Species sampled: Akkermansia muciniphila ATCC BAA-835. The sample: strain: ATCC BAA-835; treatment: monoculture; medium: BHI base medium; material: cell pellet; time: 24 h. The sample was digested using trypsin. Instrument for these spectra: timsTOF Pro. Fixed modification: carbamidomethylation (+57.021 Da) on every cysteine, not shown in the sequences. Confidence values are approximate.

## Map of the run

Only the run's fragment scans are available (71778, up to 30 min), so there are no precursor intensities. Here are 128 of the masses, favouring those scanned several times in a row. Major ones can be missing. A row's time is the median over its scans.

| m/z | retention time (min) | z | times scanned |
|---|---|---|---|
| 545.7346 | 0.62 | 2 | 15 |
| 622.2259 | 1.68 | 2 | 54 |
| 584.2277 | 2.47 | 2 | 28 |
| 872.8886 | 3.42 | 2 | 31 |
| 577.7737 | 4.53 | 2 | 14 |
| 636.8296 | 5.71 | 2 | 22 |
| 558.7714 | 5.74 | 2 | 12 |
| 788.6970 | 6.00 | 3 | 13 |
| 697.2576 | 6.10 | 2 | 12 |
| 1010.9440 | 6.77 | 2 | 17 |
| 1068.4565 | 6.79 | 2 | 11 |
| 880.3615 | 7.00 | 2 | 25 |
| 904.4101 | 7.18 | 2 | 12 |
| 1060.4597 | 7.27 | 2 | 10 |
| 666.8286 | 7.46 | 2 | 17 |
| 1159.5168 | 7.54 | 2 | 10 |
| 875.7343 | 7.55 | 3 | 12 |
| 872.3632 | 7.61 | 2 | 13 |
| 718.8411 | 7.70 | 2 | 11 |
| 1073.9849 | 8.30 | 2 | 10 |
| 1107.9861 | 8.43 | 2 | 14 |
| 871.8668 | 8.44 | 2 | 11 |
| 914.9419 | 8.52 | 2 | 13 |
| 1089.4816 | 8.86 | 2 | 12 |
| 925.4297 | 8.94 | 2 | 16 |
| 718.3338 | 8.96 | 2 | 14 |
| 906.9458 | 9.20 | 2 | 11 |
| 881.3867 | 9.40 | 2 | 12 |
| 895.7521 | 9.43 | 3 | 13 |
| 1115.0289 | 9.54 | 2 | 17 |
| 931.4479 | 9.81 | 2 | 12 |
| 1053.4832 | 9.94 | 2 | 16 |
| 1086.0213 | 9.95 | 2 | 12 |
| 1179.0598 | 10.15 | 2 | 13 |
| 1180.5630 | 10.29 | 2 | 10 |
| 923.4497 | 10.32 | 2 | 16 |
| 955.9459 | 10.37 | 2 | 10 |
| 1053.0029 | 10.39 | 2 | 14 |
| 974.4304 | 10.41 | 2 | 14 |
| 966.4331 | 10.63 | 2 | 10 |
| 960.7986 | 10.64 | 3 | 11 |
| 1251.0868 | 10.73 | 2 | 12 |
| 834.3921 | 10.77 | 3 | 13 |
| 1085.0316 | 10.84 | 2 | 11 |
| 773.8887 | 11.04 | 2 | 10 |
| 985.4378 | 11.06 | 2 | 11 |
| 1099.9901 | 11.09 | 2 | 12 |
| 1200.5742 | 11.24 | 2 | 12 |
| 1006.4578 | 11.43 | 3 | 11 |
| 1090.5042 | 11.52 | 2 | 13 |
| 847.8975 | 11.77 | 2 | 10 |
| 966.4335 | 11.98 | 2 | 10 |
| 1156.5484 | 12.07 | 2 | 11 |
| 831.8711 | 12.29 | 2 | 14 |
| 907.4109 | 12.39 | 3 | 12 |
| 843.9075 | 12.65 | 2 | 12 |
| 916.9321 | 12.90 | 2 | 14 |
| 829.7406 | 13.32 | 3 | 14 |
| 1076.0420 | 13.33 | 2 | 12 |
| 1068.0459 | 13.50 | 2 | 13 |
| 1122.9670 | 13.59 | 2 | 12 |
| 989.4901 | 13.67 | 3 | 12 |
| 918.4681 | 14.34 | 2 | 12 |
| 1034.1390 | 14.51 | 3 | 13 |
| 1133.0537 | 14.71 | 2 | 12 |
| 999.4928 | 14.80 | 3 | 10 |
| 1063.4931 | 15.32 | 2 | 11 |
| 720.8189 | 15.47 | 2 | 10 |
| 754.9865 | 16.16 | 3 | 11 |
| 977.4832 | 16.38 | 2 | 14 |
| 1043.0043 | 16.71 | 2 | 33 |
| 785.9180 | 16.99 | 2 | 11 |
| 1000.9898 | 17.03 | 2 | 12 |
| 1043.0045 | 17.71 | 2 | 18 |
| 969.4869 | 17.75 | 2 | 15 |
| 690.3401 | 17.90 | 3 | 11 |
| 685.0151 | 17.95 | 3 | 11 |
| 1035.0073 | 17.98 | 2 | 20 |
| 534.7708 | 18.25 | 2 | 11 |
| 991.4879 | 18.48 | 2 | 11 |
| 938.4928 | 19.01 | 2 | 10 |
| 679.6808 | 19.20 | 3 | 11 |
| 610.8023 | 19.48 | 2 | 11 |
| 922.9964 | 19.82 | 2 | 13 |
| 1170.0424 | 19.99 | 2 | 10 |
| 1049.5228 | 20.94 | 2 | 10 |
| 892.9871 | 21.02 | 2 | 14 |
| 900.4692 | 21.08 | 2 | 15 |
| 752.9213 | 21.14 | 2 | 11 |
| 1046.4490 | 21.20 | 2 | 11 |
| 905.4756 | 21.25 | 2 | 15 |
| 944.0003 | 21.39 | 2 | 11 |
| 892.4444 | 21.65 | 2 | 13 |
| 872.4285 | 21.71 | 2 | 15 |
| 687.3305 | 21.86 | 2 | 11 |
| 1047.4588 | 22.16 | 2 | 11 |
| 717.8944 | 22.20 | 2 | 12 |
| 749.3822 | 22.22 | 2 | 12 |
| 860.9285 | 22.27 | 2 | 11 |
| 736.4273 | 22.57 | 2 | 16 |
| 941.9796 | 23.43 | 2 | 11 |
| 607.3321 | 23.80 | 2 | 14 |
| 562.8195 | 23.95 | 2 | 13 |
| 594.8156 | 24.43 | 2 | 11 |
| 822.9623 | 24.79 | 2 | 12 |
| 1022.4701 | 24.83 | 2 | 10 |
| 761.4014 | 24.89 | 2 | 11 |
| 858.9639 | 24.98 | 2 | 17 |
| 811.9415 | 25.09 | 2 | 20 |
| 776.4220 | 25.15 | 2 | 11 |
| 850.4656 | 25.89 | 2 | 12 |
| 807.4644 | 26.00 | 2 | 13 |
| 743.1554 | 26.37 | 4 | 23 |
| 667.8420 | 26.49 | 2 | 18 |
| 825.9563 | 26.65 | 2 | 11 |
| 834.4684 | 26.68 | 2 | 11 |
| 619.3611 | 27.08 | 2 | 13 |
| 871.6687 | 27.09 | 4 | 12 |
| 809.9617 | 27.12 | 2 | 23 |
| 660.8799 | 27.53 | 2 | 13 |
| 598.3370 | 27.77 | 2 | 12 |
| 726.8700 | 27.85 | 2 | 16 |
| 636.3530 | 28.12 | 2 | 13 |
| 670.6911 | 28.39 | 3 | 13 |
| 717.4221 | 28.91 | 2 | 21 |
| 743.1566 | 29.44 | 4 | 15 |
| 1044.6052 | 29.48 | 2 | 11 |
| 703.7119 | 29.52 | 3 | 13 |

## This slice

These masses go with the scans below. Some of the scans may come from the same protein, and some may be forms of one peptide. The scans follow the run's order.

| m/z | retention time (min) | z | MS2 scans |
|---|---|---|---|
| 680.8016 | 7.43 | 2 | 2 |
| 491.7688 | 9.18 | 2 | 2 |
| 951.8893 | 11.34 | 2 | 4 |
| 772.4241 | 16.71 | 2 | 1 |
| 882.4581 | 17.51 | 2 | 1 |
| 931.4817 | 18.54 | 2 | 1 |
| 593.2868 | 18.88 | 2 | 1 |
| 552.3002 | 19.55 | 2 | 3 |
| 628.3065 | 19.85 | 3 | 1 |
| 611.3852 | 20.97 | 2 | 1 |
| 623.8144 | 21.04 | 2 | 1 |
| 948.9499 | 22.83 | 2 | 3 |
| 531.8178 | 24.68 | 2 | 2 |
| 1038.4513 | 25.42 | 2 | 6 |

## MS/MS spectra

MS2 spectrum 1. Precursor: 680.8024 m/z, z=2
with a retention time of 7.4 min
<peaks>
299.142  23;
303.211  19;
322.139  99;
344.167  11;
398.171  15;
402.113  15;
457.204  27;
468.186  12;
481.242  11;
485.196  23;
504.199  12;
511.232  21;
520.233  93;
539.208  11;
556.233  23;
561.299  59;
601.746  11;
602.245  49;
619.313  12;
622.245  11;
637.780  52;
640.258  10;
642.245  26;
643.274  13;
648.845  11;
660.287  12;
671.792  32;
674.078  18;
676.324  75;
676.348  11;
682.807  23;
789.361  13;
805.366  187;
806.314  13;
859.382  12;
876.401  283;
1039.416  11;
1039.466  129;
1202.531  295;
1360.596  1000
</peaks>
Peptide: SAYYAEDEEKR (prob. 0.99)
Fragment annotation: 303.21 (y2) | 322.14 (b3) | 398.17 (internal-AYY) | 457.20 (a4) | 485.20 (b4) | 511.23 (y8-H2O++) | 520.23 (y8++) | 556.23 (b5) | 561.30 (y4) | 671.79 (precursor-H2O++) | 676.32 (y5) | 805.37 (y6) | 859.38 (y7-NH3) | 876.40 (y7) | 1039.47 (y8) | 1202.53 (y9) | 1360.60 (precursor)

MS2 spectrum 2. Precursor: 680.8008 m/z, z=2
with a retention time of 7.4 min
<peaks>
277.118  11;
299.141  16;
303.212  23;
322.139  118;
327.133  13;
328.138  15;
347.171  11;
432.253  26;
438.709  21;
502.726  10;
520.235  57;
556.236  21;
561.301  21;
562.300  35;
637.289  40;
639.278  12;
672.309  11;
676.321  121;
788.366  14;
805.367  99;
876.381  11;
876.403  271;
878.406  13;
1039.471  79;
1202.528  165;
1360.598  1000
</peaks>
The same precursor as scan 1 and at about the same time. The peaks in common include that scan's y2, y4, y5, y6, y7, y8, y8++ and y9.
Peptide: SAYYAEDEEKR (prob. 0.99)
Fragment annotation: 303.21 (y2) | 322.14 (b3) | 327.13 (internal-YY) | 432.25 (y3) | 438.71 (y7++) | 520.24 (y8++) | 556.24 (b5) | 561.30 (y4) | 637.29 (y10++) | 676.32 (y5) | 805.37 (y6) | 876.40 (y7) | 1039.47 (y8) | 1202.53 (y9) | 1360.60 (precursor)

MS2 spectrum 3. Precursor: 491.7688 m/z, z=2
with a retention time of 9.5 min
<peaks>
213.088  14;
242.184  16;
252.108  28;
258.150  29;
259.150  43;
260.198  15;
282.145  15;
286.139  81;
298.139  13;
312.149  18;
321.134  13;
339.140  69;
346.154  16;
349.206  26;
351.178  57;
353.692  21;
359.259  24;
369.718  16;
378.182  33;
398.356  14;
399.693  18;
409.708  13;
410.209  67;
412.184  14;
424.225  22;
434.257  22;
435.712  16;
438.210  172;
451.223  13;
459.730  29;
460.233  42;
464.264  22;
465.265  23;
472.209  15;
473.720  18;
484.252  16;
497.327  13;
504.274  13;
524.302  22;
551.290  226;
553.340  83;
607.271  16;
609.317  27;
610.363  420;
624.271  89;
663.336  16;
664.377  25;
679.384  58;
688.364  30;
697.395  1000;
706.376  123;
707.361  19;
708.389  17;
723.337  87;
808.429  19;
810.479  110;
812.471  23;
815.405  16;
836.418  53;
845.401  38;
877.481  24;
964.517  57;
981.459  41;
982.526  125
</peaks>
Peptide: DGLSGGHVIK (prob. 0.99)
Fragment annotation: 242.18 (y2-H2O) | 252.11 (internal-GGH) | 258.15 (a3) | 260.20 (y2) | 286.14 (b3) | 339.14 (internal-SGGH) | 349.21 (y7++) | 351.18 (internal-GGHV) | 359.26 (y3) | 409.71 (b9-H2O++) | 412.18 (b5-H2O) | 434.26 (y9++) | 553.34 (y5) | 610.36 (y6) | 624.27 (b7) | 679.38 (y7-H2O) | 697.40 (y7) | 723.34 (b8) | 808.43 (a9) | 810.48 (y8) | 836.42 (b9) | 982.53 (precursor)

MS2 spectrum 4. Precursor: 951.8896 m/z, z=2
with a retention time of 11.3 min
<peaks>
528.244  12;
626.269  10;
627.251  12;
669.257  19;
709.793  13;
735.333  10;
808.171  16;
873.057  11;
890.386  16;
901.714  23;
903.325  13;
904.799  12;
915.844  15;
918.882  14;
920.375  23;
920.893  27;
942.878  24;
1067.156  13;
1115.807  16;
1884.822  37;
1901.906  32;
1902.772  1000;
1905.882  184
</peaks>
Peptide: none found

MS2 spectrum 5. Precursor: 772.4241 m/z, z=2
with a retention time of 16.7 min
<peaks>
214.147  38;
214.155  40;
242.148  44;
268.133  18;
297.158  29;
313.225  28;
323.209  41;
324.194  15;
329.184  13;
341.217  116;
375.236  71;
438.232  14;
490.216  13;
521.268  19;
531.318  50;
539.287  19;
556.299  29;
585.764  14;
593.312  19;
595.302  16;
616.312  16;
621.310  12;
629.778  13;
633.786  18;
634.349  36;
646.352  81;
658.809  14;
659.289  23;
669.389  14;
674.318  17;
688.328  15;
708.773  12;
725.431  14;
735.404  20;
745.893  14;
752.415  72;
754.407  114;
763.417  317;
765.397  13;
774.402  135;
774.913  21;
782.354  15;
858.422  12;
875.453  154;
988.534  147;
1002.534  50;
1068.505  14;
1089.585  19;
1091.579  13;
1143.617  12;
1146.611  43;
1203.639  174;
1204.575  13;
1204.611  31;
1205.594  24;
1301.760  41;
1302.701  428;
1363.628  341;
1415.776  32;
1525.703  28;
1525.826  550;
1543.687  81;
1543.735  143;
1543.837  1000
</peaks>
Peptide: QIVGGTLTQDGVSLR (prob. 0.99)
Fragment annotation: 214.16 (a2) | 242.15 (b2) | 313.23 (a3) | 323.21 (b3-H2O) | 324.19 (b3-NH3) | 341.22 (b3) | 375.24 (y3) | 438.23 (y8++) | 531.32 (y5) | 539.29 (b6-NH3) | 556.30 (b6) | 593.31 (y12-H2O++) | 646.35 (y6) | 669.39 (b7) | 752.42 (b8-H2O) | 763.42 (precursor-H2O++) | 774.40 (y7) | 858.42 (y8-NH3) | 875.45 (y8) | 988.53 (y9) | 1089.59 (y10) | 1146.61 (y11) | 1203.64 (y12) | 1302.70 (y13) | 1415.78 (y14) | 1543.84 (precursor)

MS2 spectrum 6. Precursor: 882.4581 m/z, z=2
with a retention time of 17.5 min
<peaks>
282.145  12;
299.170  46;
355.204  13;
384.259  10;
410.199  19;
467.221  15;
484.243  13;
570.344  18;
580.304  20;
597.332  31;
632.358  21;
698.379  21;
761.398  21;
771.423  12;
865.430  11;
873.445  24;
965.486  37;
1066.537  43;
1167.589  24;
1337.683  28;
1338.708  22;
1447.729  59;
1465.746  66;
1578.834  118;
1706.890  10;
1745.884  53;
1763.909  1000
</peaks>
Peptide: GQIQGLTTGFEELDKK (prob. 0.99)
Fragment annotation: 282.15 (b3-NH3) | 299.17 (b3) | 410.20 (b4-NH3) | 467.22 (b5-NH3) | 484.24 (b5) | 580.30 (b6-NH3) | 597.33 (b6) | 632.36 (y5) | 698.38 (b7) | 761.40 (y6) | 873.45 (precursor-H2O++) | 965.49 (y8) | 1066.54 (y9) | 1167.59 (y10) | 1337.68 (y12) | 1447.73 (y13-H2O) | 1465.75 (y13) | 1578.83 (y14) | 1706.89 (y15) | 1763.91 (precursor)

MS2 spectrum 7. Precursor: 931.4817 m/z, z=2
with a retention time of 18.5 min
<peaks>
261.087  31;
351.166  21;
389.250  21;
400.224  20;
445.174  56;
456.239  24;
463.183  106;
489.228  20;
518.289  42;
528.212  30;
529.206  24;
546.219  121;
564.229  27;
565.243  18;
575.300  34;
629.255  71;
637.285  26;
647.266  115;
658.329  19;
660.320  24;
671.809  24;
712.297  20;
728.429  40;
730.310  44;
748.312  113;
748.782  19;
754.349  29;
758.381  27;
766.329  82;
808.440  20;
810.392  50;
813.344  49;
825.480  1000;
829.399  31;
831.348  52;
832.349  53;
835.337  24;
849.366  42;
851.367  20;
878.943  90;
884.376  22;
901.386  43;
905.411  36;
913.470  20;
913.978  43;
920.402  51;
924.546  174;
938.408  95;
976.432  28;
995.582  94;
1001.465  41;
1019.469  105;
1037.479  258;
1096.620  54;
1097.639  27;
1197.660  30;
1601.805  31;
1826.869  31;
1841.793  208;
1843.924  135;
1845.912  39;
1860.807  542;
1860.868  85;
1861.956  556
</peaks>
Peptide: METTTTTTAVPPLELTR (prob. 0.99)
Fragment annotation: 261.09 (b2) | 389.25 (y3) | 445.17 (b4-H2O) | 463.18 (b4) | 518.29 (y4) | 546.22 (b5-H2O) | 564.23 (b5) | 647.27 (b6-H2O) | 728.43 (y6) | 748.31 (b7-H2O) | 766.33 (b7) | 808.44 (y7-NH3) | 825.48 (y7) | 849.37 (b8-H2O) | 920.40 (b9-H2O) | 924.55 (y8) | 938.41 (b9) | 995.58 (y9) | 1019.47 (b10-H2O) | 1037.48 (b10) | 1096.62 (y10) | 1197.66 (y11) | 1861.96 (precursor)

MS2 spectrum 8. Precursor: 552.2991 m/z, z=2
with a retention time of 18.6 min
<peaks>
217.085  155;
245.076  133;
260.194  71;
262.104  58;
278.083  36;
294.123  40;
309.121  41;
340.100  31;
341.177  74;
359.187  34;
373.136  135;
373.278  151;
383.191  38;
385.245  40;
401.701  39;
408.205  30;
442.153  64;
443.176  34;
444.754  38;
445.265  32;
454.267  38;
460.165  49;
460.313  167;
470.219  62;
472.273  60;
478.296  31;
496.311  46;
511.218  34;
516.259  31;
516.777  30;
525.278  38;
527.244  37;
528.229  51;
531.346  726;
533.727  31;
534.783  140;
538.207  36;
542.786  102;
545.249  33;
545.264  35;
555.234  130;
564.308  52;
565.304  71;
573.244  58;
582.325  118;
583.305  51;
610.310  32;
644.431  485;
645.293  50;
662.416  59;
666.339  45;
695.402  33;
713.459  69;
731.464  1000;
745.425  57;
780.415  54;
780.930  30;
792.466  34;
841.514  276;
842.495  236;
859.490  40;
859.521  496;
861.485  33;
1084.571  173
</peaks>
Peptide: DEQSLASILK (prob. 0.99)
Fragment annotation: 217.09 (a2) | 245.08 (b2) | 260.19 (y2) | 373.14 (b3) | 373.28 (y3) | 385.25 (internal-LASI) | 442.15 (b4-H2O) | 460.17 (b4) | 460.31 (y4) | 531.35 (y5) | 555.23 (b5-H2O) | 573.24 (b5) | 644.43 (y6) | 713.46 (y7-H2O) | 731.46 (y7) | 841.51 (y8-H2O) | 842.50 (y8-NH3) | 859.52 (y8)

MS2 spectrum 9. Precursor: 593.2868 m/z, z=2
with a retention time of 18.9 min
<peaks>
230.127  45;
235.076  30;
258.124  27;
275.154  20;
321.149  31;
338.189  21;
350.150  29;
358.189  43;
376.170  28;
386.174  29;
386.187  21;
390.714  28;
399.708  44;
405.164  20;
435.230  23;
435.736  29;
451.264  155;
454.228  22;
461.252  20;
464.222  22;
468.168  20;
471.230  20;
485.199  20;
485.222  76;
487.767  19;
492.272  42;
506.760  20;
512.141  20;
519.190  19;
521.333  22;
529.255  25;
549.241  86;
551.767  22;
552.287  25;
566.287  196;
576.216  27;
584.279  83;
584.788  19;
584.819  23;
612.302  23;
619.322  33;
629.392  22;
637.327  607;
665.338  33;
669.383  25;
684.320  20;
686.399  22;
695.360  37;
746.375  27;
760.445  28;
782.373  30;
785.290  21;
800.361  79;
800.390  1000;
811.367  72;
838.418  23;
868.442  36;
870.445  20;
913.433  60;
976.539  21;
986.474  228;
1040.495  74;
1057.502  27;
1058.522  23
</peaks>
Peptide: GAAWYADLYR (prob. 0.99)
Fragment annotation: 230.13 (internal-AW-CO) | 258.12 (internal-AW) | 350.15 (internal-WY) | 386.19 (b4) | 451.26 (y3) | 485.22 (y7-NH3++) | 529.26 (y8++) | 549.24 (b5) | 566.29 (y4) | 584.28 (precursor-H2O++) | 619.32 (y5-H2O) | 637.33 (y5) | 782.37 (y6-H2O) | 800.39 (y6) | 986.47 (y7) | 1040.50 (y8-NH3) | 1057.50 (y8)

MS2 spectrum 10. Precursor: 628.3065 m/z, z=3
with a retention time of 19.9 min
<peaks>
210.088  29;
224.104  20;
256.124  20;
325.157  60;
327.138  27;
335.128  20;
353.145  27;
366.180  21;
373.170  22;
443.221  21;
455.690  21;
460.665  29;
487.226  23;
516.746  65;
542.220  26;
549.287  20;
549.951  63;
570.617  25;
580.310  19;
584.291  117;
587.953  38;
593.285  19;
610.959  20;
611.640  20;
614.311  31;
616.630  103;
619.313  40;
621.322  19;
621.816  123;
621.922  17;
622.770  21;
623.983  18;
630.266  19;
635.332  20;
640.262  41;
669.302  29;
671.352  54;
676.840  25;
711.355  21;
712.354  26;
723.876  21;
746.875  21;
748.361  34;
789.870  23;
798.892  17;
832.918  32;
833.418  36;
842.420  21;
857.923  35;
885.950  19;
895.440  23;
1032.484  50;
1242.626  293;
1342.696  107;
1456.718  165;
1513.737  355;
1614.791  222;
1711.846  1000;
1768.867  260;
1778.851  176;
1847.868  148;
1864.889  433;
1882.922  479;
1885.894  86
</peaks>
Peptide: NGPTGDVPLHFEAELMR (prob. 0.99)
Fragment annotation: 353.15 (b4-NH3) | 373.17 (internal-TGDV) | 516.75 (y8++) | 542.22 (b6) | 619.31 (y5) | 621.82 (y10++) | 671.35 (y11++) | 748.36 (y6) | 798.89 (y14-H2O++) | 833.42 (b9-H2O) | 895.44 (y7) | 1032.48 (y8) | 1242.63 (y10) | 1456.72 (y12) | 1513.74 (y13) | 1614.79 (y14) | 1711.85 (y15) | 1768.87 (y16)

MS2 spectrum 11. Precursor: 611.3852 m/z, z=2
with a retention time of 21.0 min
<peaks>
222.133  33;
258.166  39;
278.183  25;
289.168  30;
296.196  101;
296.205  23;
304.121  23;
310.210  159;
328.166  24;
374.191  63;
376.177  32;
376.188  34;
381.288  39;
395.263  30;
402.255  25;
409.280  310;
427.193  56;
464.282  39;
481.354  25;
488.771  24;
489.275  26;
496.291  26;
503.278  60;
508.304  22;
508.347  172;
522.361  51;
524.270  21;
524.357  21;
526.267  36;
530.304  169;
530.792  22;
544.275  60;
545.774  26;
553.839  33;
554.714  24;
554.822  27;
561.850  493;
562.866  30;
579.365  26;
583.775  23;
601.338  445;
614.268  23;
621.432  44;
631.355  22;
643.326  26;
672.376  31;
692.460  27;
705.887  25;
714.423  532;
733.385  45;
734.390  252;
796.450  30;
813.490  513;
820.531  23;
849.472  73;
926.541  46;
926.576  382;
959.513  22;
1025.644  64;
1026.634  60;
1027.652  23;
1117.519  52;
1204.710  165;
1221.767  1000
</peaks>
Peptide: VPVIVLAQLNR (prob. 0.99)
Fragment annotation: 278.18 (b3-H2O) | 296.20 (b3) | 310.21 (internal-PVI) | 409.28 (b4) | 508.35 (b5) | 522.36 (internal-PVIVL) | 530.30 (y4) | 561.85 (y10++) | 601.34 (y5) | 621.43 (b6) | 714.42 (y6) | 813.49 (y7) | 820.53 (b8) | 926.58 (y8) | 1025.64 (y9) | 1221.77 (precursor)

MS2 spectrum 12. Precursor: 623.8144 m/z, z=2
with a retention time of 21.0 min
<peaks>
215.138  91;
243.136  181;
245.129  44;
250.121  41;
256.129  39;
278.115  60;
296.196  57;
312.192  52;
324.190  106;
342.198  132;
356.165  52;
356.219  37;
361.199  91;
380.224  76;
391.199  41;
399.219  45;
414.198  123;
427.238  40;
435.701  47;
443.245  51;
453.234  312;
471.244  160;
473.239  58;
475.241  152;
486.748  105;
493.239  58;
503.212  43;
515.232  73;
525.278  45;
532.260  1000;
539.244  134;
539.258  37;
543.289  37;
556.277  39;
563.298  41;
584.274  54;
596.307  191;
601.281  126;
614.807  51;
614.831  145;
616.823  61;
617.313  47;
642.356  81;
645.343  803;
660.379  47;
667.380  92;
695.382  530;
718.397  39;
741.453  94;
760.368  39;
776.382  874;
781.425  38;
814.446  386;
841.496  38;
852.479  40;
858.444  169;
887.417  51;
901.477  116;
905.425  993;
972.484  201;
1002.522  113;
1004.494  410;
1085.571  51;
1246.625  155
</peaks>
Peptide: ELVEMLGNWR (prob. 0.99)
Fragment annotation: 215.14 (a2) | 243.14 (b2) | 245.13 (internal-ML) | 324.19 (b3-H2O) | 342.20 (b3) | 361.20 (y2) | 443.25 (a4) | 453.23 (b4-H2O) | 471.24 (b4) | 473.24 (internal-LVEM) | 475.24 (y3) | 515.23 (y4-NH3) | 532.26 (y4) | 584.27 (b5-H2O) | 614.81 (precursor-H2O++) | 645.34 (y5) | 776.38 (y6) | 887.42 (y7-H2O) | 905.43 (y7) | 1004.49 (y8) | 1246.63 (precursor)

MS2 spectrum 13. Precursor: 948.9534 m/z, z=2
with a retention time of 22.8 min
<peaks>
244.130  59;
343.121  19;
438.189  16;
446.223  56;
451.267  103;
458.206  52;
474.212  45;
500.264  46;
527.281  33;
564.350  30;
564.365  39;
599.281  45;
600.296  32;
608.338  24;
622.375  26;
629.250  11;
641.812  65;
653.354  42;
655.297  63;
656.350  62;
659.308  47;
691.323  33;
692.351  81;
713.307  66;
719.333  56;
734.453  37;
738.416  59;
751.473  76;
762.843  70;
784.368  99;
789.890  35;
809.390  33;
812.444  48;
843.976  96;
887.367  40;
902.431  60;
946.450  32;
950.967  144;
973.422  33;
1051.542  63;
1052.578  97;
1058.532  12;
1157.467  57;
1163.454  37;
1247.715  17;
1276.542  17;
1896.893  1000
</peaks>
Peptide: ESGSIEQDADMIGLLYR (prob. 0.90)
Fragment annotation: 343.12 (b4-H2O) | 446.22 (a5) | 451.27 (y3) | 474.21 (b5) | 564.35 (y4) | 713.31 (b7-H2O) | 734.45 (y6) | 1051.54 (y9) | 1163.45 (b11) | 1276.54 (b12) | 1896.89 (precursor)

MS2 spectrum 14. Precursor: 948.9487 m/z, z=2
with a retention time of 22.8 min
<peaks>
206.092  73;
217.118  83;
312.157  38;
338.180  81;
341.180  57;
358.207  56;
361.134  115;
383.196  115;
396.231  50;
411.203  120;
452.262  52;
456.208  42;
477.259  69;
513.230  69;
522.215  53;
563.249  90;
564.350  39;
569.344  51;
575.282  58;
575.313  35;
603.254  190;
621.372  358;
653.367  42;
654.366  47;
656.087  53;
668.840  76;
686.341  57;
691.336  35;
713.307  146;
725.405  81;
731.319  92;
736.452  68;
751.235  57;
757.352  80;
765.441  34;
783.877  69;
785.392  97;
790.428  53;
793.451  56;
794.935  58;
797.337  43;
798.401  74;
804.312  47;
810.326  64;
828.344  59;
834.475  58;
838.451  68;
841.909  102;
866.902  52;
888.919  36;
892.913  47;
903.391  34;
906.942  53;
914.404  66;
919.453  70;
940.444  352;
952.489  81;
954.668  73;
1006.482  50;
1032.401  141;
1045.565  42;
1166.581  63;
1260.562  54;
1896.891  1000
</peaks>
Peptide: ESGSIEQDADMIGLLYR (prob. 0.90)
Fragment annotation: 338.18 (y2) | 361.13 (b4) | 456.21 (b5-H2O) | 564.35 (y4) | 575.28 (y10-NH3++) | 603.25 (b6) | 621.37 (y5) | 713.31 (b7-H2O) | 731.32 (b7) | 828.34 (b8-H2O) | 940.44 (precursor-NH3++) | 1032.40 (b10) | 1166.58 (y10) | 1896.89 (precursor)

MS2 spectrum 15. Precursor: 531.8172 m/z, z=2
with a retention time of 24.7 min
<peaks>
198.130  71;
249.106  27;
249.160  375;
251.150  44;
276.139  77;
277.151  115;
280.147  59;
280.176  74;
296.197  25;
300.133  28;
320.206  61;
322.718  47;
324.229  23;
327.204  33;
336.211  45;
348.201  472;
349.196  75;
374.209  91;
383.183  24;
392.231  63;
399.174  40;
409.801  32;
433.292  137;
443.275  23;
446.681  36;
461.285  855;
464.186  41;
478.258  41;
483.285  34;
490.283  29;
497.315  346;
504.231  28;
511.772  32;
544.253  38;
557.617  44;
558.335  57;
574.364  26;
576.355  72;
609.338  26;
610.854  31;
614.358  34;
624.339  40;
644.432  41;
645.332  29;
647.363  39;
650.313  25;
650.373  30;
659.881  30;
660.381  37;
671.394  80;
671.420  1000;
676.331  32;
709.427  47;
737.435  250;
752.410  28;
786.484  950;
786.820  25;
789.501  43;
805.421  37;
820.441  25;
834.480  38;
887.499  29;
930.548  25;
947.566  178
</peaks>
Peptide: unassigned

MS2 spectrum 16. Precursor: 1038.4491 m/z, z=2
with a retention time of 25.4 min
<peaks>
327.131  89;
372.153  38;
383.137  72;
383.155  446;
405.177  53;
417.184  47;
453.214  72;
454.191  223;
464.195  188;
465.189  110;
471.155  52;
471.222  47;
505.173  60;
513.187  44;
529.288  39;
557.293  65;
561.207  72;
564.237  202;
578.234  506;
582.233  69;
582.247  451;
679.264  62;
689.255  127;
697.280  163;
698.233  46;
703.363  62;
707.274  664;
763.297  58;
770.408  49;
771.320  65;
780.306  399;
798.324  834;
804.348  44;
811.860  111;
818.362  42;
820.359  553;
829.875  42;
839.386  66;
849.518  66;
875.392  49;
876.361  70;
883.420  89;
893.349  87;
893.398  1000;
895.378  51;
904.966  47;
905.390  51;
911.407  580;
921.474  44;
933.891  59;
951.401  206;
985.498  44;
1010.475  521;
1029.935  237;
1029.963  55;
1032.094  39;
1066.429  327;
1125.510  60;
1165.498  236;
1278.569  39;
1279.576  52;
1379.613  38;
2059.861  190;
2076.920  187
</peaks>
Peptide: no confident match

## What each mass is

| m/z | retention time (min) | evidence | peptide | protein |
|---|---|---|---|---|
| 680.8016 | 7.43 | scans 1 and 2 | SAYYAEDEEKR | Replicative DNA helicase (B2UNF3) |
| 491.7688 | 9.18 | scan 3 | DGLSGGHVIK | Phosphoribosylformimino-5-aminoimidazole carboxamide ribotide isomerase (B2UL06) |
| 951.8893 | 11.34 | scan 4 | unlabelled | - |
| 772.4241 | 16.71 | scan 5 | QIVGGTLTQDGVSLR | Phosphoribosylformimino-5-aminoimidazole carboxamide ribotide isomerase (B2UL06) |
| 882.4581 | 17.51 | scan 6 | GQIQGLTTGFEELDKK | Replicative DNA helicase (B2UNF3) |
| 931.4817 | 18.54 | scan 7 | METTTTTTAVPPLELTR | Replicative DNA helicase (B2UNF3) |
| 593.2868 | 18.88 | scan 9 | GAAWYADLYR | Phosphoribosylformimino-5-aminoimidazole carboxamide ribotide isomerase (B2UL06) |
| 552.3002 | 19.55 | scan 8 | DEQSLASILK | Replicative DNA helicase (B2UNF3) |
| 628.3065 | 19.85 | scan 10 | NGPTGDVPLHFEAELMR | Replicative DNA helicase (B2UNF3) |
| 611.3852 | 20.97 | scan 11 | VPVIVLAQLNR | Replicative DNA helicase (B2UNF3) |
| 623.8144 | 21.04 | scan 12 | ELVEMLGNWR | Phosphoribosylformimino-5-aminoimidazole carboxamide ribotide isomerase (B2UL06) |
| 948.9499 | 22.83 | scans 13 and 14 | ESGSIEQDADMIGLLYR | Replicative DNA helicase (B2UNF3) |
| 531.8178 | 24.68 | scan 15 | unlabelled | - |
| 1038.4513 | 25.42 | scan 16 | unlabelled | - |

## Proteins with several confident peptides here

- Scans 1, 2, 6, 7, 8, 10, 11, 13 and 14: 7 peptides of Replicative DNA helicase (Amuc_0427, B2UNF3). These scans cover residues 1-17, 181-190, 204-219, 381-391, 411-438 and 454-470 of its 484 residues.
- Scans 3, 5, 9 and 12: 4 peptides of Phosphoribosylformimino-5-aminoimidazole carboxamide ribotide isomerase (Amuc_1457, B2UL06). These scans cover residues 17-31, 39-48, 50-59 and 191-200 of its 261 residues.